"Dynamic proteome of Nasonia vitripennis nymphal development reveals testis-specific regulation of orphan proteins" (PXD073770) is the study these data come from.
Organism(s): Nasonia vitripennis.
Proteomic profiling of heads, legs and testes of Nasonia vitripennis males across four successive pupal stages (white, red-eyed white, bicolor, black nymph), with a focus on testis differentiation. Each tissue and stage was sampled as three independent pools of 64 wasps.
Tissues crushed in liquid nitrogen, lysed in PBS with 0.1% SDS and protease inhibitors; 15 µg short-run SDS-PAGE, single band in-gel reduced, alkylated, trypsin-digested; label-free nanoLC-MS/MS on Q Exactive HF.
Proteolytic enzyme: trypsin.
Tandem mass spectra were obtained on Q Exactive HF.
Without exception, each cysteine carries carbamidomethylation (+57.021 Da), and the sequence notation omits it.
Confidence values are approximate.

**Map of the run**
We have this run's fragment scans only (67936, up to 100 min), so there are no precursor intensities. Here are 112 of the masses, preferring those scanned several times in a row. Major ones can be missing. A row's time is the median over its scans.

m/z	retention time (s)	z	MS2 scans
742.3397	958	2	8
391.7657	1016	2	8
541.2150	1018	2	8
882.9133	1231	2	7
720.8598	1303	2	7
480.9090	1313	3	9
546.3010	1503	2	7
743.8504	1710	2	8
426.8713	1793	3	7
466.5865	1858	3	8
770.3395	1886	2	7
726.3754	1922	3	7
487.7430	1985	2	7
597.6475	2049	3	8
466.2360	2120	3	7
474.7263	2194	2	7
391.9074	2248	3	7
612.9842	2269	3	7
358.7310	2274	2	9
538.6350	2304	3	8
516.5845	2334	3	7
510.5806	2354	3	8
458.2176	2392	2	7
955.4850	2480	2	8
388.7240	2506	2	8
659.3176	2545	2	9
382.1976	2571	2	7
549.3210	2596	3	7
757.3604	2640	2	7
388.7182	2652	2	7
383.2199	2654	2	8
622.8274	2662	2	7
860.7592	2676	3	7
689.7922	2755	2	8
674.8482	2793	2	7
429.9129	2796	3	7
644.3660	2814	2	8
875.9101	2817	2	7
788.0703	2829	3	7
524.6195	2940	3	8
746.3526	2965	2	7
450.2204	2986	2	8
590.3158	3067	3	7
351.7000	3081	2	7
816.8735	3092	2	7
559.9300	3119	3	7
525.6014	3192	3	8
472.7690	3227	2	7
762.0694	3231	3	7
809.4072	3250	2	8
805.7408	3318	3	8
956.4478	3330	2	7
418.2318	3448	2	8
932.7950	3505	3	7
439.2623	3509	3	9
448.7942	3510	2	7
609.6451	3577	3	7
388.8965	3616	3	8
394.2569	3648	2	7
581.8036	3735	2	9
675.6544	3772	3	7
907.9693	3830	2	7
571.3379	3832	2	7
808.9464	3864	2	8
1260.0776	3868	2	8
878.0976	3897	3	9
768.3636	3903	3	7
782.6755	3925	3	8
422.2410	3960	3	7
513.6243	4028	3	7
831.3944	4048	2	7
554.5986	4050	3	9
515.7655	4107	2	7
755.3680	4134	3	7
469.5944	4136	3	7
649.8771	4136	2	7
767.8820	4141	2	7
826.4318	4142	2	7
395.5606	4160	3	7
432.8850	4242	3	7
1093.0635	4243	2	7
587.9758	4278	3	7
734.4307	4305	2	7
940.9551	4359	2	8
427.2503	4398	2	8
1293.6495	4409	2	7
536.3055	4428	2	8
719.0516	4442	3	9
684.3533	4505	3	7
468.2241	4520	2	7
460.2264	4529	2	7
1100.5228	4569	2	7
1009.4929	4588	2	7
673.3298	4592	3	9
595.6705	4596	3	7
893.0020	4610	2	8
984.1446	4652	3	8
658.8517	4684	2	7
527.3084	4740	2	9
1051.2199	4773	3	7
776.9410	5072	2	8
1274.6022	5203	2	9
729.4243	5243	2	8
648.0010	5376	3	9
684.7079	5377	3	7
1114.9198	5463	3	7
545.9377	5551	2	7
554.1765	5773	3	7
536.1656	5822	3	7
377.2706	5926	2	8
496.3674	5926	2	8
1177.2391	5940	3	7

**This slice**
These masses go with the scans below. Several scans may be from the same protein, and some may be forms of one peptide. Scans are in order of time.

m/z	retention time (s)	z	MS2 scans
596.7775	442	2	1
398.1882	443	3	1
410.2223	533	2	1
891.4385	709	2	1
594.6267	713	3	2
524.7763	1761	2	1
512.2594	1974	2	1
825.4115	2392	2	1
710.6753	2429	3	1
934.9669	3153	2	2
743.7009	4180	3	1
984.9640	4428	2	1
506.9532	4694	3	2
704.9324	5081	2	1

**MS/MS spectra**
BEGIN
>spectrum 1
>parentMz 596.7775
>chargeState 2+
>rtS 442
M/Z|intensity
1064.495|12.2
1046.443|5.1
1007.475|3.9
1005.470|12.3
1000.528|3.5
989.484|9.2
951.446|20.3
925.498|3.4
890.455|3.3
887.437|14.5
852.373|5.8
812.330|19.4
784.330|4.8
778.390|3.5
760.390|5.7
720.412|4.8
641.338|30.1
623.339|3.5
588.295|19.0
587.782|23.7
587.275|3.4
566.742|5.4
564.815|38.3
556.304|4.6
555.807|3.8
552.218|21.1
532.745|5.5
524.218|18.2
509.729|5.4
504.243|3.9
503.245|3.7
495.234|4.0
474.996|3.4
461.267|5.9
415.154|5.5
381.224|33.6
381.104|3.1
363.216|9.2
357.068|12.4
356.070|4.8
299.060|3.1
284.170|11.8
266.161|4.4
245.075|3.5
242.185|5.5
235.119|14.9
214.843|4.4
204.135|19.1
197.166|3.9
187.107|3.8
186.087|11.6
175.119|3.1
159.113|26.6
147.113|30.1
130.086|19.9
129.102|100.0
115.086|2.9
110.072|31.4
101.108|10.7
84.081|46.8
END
Interpretation: ANNDHPYPHK
Match confidence: 0.99
Protein: Lysine--tRNA ligase (100114247, A0A7M7IQY8)
Assignments: 147.113: y1 +K, 284.170: y2 +H, 381.224: y3 +P, 641.338: y5 +PY, 778.390: y6 +H, 1007.475: y8 +ND, 504.243: y8^2, 186.087: b2 +AN, 415.154: b4 +ND, 552.218: b5 +H, 812.330: b7 +PY, 1046.443: b9 +PH, 129.102: y1-H2O, 130.086: y1-NH3, 266.161: y2-H2O, 363.216: y3-H2O, 495.234: y8-H2O^2, 524.218: a5, 784.330: a7, 84.081: imm(K-NH3), 101.108: imm(K), 110.072: imm(H)

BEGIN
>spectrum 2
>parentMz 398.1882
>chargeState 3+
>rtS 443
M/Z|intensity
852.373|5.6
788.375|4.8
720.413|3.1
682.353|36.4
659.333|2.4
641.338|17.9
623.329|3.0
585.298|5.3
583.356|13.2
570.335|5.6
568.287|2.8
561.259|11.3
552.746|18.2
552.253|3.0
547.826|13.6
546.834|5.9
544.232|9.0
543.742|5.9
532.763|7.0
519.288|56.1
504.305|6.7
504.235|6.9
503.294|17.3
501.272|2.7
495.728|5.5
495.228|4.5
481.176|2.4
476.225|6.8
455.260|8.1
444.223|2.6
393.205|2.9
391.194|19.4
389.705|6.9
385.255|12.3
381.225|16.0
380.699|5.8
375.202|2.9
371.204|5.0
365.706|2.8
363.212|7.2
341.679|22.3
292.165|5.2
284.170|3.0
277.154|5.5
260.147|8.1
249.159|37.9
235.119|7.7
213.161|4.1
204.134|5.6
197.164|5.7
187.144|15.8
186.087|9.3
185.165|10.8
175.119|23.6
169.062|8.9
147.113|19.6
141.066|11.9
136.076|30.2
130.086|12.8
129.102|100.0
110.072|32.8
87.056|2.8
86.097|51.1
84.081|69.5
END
Same neutral mass as scan 1, in a different charge state and at about the same time. The peaks in common include that scan's b2, y1, y2, y3, y5 and y8^2.
Interpretation: ANNDHPYPHK
Match confidence: 0.99
Protein: Lysine--tRNA ligase (100114247, A0A7M7IQY8)
Assignments: 147.113: y1 +K, 284.170: y2 +H, 381.225: y3 +P, 641.338: y5 +PY, 389.705: y6^2 +H, 504.235: y8^2 +ND, 561.259: y9^2 +N, 186.087: b2 +AN, 129.102: y1-H2O, 130.086: y1-NH3, 363.212: y3-H2O, 495.228: y8-H2O^2, 495.728: y8-NH3^2, 552.253: y9-H2O^2, 552.746: y9-NH3^2, 169.062: b2-NH3, 481.176: internal NNDH, 84.081: imm(K-NH3), 87.056: imm(N), 110.072: imm(H), 136.076: imm(Y)

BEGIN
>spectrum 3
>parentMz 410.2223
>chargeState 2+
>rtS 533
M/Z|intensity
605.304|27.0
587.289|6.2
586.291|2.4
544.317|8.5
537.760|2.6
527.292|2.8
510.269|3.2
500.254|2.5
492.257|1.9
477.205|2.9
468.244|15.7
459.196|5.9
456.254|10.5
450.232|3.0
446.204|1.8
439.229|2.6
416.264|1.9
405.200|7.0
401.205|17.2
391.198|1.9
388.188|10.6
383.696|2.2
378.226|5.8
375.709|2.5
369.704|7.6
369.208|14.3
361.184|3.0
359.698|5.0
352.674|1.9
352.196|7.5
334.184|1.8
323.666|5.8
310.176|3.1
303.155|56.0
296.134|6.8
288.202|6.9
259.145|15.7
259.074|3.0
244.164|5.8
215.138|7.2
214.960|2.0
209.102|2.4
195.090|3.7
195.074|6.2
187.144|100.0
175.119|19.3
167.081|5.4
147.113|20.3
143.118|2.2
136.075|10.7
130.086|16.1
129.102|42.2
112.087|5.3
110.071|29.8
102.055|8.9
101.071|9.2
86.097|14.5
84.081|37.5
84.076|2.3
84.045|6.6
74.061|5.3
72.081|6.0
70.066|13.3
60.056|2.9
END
Interpretation: TIHGTYK
Match confidence: 0.99
Protein: Lysine--tRNA ligase (100114247, A0A7M7IQY8)
Assignments: 147.113: y1 +K, 310.176: y2 +Y, 468.244: y4 +GT, 605.304: y5 +H, 303.155: y5^2, 359.698: y6^2 +I, 215.138: b2 +TI, 352.196: b3 +H, 510.269: b5 +GT, 129.102: y1-H2O, 130.086: y1-NH3, 450.232: y4-H2O, 587.289: y5-H2O, 334.184: b3-H2O, 492.257: b5-H2O, 74.061: a1, 187.144: a2, 296.134: internal HGT, 459.196: internal HGTY, 84.081: imm(K-NH3), 86.097: imm(L/I), 110.071: imm(H), 136.075: imm(Y)

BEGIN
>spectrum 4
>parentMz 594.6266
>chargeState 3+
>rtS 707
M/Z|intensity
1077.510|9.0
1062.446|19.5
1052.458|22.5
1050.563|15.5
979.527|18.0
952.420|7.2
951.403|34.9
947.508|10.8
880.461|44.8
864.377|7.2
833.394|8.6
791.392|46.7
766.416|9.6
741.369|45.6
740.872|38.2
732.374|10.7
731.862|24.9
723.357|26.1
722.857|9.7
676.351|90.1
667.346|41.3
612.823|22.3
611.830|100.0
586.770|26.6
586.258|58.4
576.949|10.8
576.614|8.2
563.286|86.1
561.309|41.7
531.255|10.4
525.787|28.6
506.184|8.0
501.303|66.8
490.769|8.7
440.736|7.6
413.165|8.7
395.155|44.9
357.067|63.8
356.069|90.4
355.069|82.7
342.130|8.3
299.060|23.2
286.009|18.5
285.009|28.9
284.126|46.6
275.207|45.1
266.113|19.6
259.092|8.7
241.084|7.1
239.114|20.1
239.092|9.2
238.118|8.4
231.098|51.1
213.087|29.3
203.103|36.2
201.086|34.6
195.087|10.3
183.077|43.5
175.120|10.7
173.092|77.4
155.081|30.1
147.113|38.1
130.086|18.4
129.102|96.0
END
Interpretation: EATEETAAVNHQPEKK
Match confidence: 0.99
Protein: Lysine--tRNA ligase (100114247, A0A7M7IQY8)
Assignments: 147.113: y1 +K, 275.207: y2 +K, 501.303: y4 +PE, 766.416: y6 +HQ, 880.461: y7 +N, 440.736: y7^2, 979.527: y8 +V, 1050.563: y9 +A, 525.787: y9^2, 561.309: y10^2 +A, 611.830: y11^2 +T, 676.351: y12^2 +E, 740.872: y13^2 +E, 791.392: y14^2 +T, 201.086: b2 +EA, 129.102: y1-H2O, 130.086: y1-NH3, 667.346: y12-H2O^2, 731.862: y13-H2O^2, 183.077: b2-H2O, 284.126: b3-H2O, 413.165: b4-H2O, 173.092: a2, 203.103: internal TE-CO, 213.087: internal TE-H2O, 231.098: internal TE, 259.092: internal EE, 741.369: y13^2 isotope

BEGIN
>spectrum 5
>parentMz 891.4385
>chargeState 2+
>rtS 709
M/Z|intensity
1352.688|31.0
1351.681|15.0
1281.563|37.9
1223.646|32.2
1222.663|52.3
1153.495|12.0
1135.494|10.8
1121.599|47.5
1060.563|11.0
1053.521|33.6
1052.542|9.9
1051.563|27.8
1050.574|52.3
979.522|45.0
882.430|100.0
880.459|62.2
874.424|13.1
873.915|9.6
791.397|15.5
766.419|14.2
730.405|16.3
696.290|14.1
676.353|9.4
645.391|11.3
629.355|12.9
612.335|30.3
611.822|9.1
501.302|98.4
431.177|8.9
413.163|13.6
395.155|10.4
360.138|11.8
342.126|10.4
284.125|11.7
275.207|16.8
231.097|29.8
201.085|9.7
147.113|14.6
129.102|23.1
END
The same neutral mass as scan 4, at another charge and at about the same time. Recurring here: scan 4's y4, y6, y7, y8, y9, y11^2, y12^2 and y14^2.
Interpretation: EATEETAAVNHQPEKK
Match confidence: 0.99
Protein: Lysine--tRNA ligase (100114247, A0A7M7IQY8)
Assignments: 147.113: y1 +K, 275.207: y2 +K, 501.302: y4 +PE, 629.355: y5 +Q, 766.419: y6 +H, 880.459: y7 +N, 979.522: y8 +V, 1050.574: y9 +A, 1121.599: y10 +A, 1222.663: y11 +T, 611.822: y11^2, 1351.681: y12 +E, 676.353: y12^2, 791.397: y14^2 +TE, 201.085: b2 +EA, 431.177: b4 +TE, 1153.495: b11, 1281.563: b12 +Q, 129.102: y1-H2O, 612.335: y5-NH3, 284.125: b3-H2O, 413.163: b4-H2O, 1135.494: b11-H2O, 882.430: p-H2O^2, 231.097: internal TE, 342.126: internal TEE-H2O, 360.138: internal TEE

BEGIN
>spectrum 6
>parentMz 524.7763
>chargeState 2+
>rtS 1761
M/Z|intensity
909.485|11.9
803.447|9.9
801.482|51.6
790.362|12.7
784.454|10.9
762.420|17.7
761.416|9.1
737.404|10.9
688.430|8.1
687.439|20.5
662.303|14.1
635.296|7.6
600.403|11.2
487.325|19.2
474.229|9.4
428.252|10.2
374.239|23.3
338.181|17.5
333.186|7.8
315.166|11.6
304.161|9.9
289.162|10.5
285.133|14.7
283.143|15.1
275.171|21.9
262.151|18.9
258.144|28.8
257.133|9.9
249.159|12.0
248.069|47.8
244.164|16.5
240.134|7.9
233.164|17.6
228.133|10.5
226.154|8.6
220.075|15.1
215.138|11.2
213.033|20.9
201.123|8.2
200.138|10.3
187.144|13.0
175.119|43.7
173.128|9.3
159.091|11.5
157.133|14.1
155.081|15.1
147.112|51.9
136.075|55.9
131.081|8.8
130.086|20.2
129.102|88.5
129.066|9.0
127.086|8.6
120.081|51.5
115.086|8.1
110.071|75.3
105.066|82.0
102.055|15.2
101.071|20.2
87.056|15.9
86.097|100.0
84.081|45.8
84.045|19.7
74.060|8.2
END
Interpretation: SCNSLLVQK
Match confidence: 0.99
Protein: RNA helicase (100680149, A0A7M7GCF6)
Assignments: 147.112: y1 +K, 275.171: y2 +Q, 374.239: y3 +V, 487.325: y4 +L, 244.164: y4^2, 600.403: y5 +L, 687.439: y6 +S, 801.482: y7 +N, 248.069: b2 +SC, 129.102: y1-H2O, 130.086: y1-NH3, 258.144: y2-NH3, 784.454: y7-NH3, 220.075: a2, 315.166: internal NSL, 428.252: internal NSLL, 84.045: imm(Q-NH3), 84.081: imm(K-NH3), 86.097: imm(L/I), 87.056: imm(N), 101.071: imm(Q)

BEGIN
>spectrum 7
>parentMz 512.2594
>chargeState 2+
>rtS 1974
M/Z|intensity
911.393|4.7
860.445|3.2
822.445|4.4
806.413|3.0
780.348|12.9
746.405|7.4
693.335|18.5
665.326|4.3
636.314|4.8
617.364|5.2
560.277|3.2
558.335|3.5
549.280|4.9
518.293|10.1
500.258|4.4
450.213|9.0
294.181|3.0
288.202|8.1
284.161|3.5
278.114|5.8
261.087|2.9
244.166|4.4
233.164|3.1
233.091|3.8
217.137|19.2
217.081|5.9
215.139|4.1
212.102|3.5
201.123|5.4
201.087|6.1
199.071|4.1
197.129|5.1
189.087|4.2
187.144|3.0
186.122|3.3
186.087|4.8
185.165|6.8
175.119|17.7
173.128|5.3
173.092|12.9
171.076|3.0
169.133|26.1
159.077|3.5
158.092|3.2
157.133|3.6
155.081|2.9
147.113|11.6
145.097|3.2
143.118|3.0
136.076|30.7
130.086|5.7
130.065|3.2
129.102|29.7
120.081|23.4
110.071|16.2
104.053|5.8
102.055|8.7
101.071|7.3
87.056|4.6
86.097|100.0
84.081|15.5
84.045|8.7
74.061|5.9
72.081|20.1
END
Interpretation: YNEVTELR
Match confidence: 0.99
Protein: RNA helicase (100680149, A0A7M7GCF6)
Assignments: 175.119: y1 +R, 288.202: y2 +L, 518.293: y4 +TE, 617.364: y5 +V, 746.405: y6 +E, 860.445: y7 +N, 278.114: b2 +YN, 158.092: y1-NH3, 261.087: b2-NH3, 72.081: imm(V), 74.061: imm(T), 84.045: imm(E-H2O), 86.097: imm(L/I), 87.056: imm(N), 102.055: imm(E), 136.076: imm(Y)

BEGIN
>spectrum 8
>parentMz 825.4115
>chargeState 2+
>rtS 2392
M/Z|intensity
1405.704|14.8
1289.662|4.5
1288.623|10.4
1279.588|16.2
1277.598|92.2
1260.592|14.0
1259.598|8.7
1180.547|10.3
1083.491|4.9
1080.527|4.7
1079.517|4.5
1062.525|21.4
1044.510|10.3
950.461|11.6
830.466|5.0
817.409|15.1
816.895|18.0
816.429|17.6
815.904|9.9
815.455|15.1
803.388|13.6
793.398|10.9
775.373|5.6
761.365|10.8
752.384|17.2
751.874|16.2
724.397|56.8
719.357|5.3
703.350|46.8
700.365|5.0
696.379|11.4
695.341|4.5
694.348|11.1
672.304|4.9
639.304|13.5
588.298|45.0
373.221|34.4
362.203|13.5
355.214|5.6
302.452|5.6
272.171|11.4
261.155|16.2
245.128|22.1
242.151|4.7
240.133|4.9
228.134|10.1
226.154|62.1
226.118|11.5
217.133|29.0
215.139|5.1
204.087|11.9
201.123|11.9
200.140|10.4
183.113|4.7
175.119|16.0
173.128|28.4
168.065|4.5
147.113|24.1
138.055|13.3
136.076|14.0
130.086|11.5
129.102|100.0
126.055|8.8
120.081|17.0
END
Interpretation: FPKPTEFNTPETNK
Match confidence: 0.99
Protein: Lysine--tRNA ligase (100114247, A0A7M7IQY8)
Assignments: 147.113: y1 +K, 261.155: y2 +N, 362.203: y3 +T, 588.298: y5 +PE, 803.388: y7 +NT, 950.461: y8 +F, 1180.547: y10 +TE, 1277.598: y11 +P, 639.304: y11^2, 1405.704: y12 +K, 703.350: y12^2, 751.874: y13^2 +P, 245.128: b2 +FP, 373.221: b3 +K, 700.365: b6 +PTE, 1062.525: b9 +FNT, 1288.623: b11 +PE, 695.341: b12^2 +T, 129.102: y1-H2O, 130.086: y1-NH3, 1259.598: y11-H2O, 694.348: y12-H2O^2, 355.214: b3-H2O, 1044.510: b9-H2O, 217.133: a2, 816.895: p-NH3^2, 226.154: internal PK, 120.081: imm(F)

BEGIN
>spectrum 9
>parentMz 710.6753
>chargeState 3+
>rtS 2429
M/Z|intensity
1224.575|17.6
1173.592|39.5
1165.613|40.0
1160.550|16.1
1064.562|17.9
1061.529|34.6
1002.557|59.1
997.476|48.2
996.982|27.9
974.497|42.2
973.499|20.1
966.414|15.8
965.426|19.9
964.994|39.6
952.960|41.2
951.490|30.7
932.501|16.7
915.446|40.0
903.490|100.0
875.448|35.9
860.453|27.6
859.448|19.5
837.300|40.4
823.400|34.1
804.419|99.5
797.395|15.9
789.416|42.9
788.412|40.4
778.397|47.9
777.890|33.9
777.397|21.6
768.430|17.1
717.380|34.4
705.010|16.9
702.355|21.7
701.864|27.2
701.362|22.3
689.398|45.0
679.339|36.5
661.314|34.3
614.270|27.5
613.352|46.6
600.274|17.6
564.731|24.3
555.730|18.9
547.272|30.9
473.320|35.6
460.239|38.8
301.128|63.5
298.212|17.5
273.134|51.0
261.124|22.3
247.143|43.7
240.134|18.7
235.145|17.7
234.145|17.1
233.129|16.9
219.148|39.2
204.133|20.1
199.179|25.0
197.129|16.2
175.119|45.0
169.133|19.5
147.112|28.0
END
Interpretation: HYYDEEKYVVDTDKIGR
Match confidence: 0.99
Protein: Lysine--tRNA ligase (100114247, A0A7M7IQY8)
Assignments: 175.119: y1 +R, 473.320: y4 +KIG, 689.398: y6 +TD, 804.419: y7 +D, 903.490: y8 +V, 1002.557: y9 +V, 1165.613: y10 +Y, 915.446: y15^2, 996.982: y16^2 +Y, 301.128: b2 +HY, 837.300: b6, 564.731: b8^2 +KY, 614.270: b9^2 +V, 555.730: b8-H2O^2, 273.134: a2, 705.010: p-NH3^3, 997.476: y16^2 isotope
Likely interfering peptide: VFAQNAAGLSPESK/2 at m/z 709.86, with 147.112: y1, 234.145: y2, 247.143: b2, 460.239: y4, 547.272: y5, 702.355: b7, 717.380: y7, 788.412: y8, 859.448: y9, 973.499: y10

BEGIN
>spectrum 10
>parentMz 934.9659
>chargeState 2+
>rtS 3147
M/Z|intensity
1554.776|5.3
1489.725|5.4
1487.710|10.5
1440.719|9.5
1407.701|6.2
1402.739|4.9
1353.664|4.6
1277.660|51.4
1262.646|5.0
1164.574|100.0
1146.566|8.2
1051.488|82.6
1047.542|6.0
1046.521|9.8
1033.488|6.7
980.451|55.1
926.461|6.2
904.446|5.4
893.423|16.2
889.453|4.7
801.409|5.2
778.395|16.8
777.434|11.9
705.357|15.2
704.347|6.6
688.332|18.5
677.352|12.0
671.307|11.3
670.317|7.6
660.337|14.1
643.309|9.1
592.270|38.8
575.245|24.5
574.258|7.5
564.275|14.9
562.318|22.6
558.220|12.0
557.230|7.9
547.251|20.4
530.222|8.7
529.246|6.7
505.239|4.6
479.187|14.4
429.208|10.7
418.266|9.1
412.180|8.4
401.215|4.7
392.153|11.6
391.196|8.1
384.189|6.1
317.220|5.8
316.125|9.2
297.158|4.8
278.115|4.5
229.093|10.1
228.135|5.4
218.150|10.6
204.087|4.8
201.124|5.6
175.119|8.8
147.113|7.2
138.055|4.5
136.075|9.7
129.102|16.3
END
Interpretation: LSNNYILASDTDGSTVAK
Match confidence: 0.99
Protein: RNA helicase (100680149, A0A7M7GCF6)
Assignments: 147.113: y1 +K, 218.150: y2 +A, 317.220: y3 +V, 418.266: y4 +T, 562.318: y6 +GS, 677.352: y7 +D, 778.395: y8 +T, 893.423: y9 +D, 980.451: y10 +S, 1051.488: y11 +A, 1164.574: y12 +L, 1277.660: y13 +I, 1440.719: y14 +Y, 1554.776: y15 +N, 201.124: b2 +LS, 429.208: b4 +NN, 592.270: b5 +Y, 705.357: b6 +I, 129.102: y1-H2O, 1033.488: y11-H2O, 1146.566: y12-H2O, 297.158: b3-H2O, 412.180: b4-NH3, 574.258: b5-H2O, 575.245: b5-NH3, 688.332: b6-NH3, 801.409: b7-NH3, 401.215: a4, 564.275: a5, 926.461: p-NH3^2, 229.093: internal NN, 278.115: internal NY, 316.125: internal SNN, 391.196: internal NYI, 479.187: internal SNNY, 505.239: internal NNYI, 136.075: imm(Y)

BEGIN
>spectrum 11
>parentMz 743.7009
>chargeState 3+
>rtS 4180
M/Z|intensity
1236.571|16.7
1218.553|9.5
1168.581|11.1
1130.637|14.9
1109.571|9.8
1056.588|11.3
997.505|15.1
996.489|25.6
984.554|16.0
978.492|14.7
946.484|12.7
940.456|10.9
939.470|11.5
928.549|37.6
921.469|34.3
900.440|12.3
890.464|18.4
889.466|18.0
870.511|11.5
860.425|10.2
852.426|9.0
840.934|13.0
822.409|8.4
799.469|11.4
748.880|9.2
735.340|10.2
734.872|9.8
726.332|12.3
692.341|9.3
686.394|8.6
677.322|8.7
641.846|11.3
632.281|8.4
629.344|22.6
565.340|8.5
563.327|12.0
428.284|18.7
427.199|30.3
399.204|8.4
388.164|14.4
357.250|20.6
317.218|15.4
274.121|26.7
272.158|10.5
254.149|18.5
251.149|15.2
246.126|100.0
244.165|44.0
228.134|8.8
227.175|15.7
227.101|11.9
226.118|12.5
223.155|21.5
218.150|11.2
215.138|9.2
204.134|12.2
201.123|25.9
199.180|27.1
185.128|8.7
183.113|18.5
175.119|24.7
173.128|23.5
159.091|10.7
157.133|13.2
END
Interpretation: CINPTFIM[Oxidation]DHPQIMSPLAK
Match confidence: 0.90
Protein: Lysine--tRNA ligase (100114247, A0A7M7IQY8)
Assignments: 218.150: y2 +AK, 428.284: y4 +PL, 984.554: y9, 692.341: y12^2 +M[Oxidation]DH, 748.880: y13^2 +I, 822.409: y14^2 +F, 921.469: y16^2 +PT, 978.492: y17^2 +N, 274.121: b2 +CI, 388.164: b3 +N, 201.123: y2-NH3, 889.466: y16-CH4SO^2, 946.484: y17-CH4SO^2, 246.126: a2

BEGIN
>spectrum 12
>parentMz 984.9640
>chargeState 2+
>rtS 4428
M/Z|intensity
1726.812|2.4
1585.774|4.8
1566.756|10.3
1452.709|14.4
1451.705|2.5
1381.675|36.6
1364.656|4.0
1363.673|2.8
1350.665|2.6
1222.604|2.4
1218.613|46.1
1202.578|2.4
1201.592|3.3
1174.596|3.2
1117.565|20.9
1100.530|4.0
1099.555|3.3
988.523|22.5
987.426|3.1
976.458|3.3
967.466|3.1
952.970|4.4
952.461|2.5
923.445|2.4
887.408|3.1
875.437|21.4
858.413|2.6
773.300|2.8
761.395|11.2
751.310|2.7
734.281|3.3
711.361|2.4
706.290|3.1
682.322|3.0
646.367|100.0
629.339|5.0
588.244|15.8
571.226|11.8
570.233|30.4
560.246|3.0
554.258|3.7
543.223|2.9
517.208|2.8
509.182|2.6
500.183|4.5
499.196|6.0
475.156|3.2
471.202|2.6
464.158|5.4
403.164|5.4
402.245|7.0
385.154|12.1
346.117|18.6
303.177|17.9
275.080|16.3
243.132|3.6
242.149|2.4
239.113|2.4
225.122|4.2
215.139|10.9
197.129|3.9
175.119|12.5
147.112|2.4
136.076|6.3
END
Interpretation: EICNAYTELNDPFVQR
Match confidence: 0.99
Protein: Lysine--tRNA ligase (100114247, A0A7M7IQY8)
Assignments: 175.119: y1 +R, 303.177: y2 +Q, 402.245: y3 +V, 646.367: y5 +PF, 761.395: y6 +D, 875.437: y7 +N, 988.523: y8 +L, 1117.565: y9 +E, 1218.613: y10 +T, 1381.675: y11 +Y, 1452.709: y12 +A, 1566.756: y13 +N, 243.132: b2 +EI, 403.164: b3 +C, 517.208: b4 +N, 588.244: b5 +A, 751.310: b6 +Y, 629.339: y5-NH3, 858.413: y7-NH3, 1099.555: y9-H2O, 1100.530: y9-NH3, 1201.592: y10-NH3, 1363.673: y11-H2O, 1364.656: y11-NH3, 225.122: b2-H2O, 385.154: b3-H2O, 499.196: b4-H2O, 500.183: b4-NH3, 570.233: b5-H2O, 734.281: b6-NH3, 215.139: a2, 560.246: a5, 275.080: internal CN, 346.117: internal CNA, 509.182: internal CNAY, 136.076: imm(Y)

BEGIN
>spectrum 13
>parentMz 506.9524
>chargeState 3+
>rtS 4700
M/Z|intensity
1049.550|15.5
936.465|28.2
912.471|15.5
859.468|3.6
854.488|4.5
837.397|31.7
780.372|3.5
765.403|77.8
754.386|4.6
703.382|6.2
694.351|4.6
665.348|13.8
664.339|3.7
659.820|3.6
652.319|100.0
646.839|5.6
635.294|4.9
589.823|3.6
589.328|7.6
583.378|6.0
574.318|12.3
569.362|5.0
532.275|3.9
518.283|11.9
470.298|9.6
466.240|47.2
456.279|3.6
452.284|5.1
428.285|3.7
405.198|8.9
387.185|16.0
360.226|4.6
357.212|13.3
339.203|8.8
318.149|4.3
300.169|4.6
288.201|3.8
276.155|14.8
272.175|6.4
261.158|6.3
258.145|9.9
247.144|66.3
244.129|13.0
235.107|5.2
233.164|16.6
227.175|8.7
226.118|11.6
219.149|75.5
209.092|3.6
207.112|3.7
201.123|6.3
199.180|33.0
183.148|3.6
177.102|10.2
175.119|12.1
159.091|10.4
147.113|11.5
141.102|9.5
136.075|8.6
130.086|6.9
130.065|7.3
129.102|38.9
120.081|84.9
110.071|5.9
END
Interpretation: LLDKLVGDFIEEK
Match confidence: 0.99
Protein: Lysine--tRNA ligase (100114247, A0A7M7IQY8)
Assignments: 147.113: y1 +K, 276.155: y2 +E, 405.198: y3 +E, 518.283: y4 +I, 665.348: y5 +F, 780.372: y6 +D, 837.397: y7 +G, 936.465: y8 +V, 1049.550: y9 +L, 589.328: y10^2 +K, 646.839: y11^2 +D, 703.382: y12^2 +L, 227.175: b2 +LL, 470.298: b4 +DK, 583.378: b5 +L, 129.102: y1-H2O, 130.086: y1-NH3, 258.145: y2-H2O, 387.185: y3-H2O, 452.284: b4-H2O, 199.180: a2, 357.212: internal LDK, 456.279: internal DKLV, 120.081: imm(F)

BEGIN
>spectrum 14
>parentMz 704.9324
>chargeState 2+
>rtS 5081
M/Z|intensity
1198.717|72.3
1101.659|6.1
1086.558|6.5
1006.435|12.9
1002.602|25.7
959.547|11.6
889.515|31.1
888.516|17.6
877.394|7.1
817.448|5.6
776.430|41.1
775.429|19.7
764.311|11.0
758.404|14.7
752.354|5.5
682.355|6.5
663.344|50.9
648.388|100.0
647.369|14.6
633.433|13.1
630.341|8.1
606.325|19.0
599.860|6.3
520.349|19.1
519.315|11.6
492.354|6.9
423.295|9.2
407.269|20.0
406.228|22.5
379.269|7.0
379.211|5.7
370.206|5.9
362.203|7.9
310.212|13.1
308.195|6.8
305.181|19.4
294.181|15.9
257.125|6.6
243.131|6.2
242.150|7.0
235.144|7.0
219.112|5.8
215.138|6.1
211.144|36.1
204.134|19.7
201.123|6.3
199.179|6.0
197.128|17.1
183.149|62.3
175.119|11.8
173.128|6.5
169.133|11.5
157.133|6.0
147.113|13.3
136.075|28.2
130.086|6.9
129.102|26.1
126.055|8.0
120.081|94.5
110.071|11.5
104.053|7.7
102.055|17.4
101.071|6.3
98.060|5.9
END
Interpretation: LPPVLILGPFGTGK
Match confidence: 0.99
Protein: RNA helicase (100680149, A0A7M7GCF6)
Assignments: 147.113: y1 +K, 204.134: y2 +G, 305.181: y3 +T, 362.203: y4 +G, 606.325: y6 +PF, 663.344: y7 +G, 776.430: y8 +L, 889.515: y9 +I, 1002.602: y10 +L, 1101.659: y11 +V, 1198.717: y12 +P, 599.860: y12^2, 648.388: y13^2 +P, 211.144: b2 +LP, 308.195: b3 +P, 407.269: b4 +V, 520.349: b5 +L, 633.433: b6 +I, 129.102: y1-H2O, 130.086: y1-NH3, 183.149: a2, 379.269: a4, 492.354: a5, 169.133: internal PV-CO, 197.128: internal PV, 294.181: internal PPV, 310.212: internal PVL, 423.295: internal PVLI, 120.081: imm(F)

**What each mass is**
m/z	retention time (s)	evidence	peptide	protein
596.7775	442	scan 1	ANNDHPYPHK	Lysine--tRNA ligase (A0A7M7IQY8)
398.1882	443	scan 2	ANNDHPYPHK	Lysine--tRNA ligase (A0A7M7IQY8)
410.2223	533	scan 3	TIHGTYK	Lysine--tRNA ligase (A0A7M7IQY8)
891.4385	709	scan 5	EATEETAAVNHQPEKK	Lysine--tRNA ligase (A0A7M7IQY8)
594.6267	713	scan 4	EATEETAAVNHQPEKK	Lysine--tRNA ligase (A0A7M7IQY8)
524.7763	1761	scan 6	SCNSLLVQK	RNA helicase (A0A7M7GCF6)
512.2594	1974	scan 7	YNEVTELR	RNA helicase (A0A7M7GCF6)
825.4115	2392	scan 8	FPKPTEFNTPETNK	Lysine--tRNA ligase (A0A7M7IQY8)
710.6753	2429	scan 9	HYYDEEKYVVDTDKIGR	Lysine--tRNA ligase (A0A7M7IQY8)
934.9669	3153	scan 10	LSNNYILASDTDGSTVAK	RNA helicase (A0A7M7GCF6)
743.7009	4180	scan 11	CINPTFIM[Oxidation]DHPQIMSPLAK	Lysine--tRNA ligase (A0A7M7IQY8)
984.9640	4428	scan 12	EICNAYTELNDPFVQR	Lysine--tRNA ligase (A0A7M7IQY8)
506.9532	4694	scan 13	LLDKLVGDFIEEK	Lysine--tRNA ligase (A0A7M7IQY8)
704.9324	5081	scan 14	LPPVLILGPFGTGK	RNA helicase (A0A7M7GCF6)

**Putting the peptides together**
- Scans 1, 2, 3, 4, 5, 8, 9, 11, 12 and 13: 8 peptides of Lysine--tRNA ligase (100114247, A0A7M7IQY8). These scans cover residues 104-113, 178-194, 380-386, 424-437, 459-490, 510-525 and 599-614 of its 614 residues.
- Scans 6, 7, 10 and 14: 4 peptides of RNA helicase (100680149, A0A7M7GCF6). These scans cover residues 268-293, 323-331 and 459-472 of its 927 residues.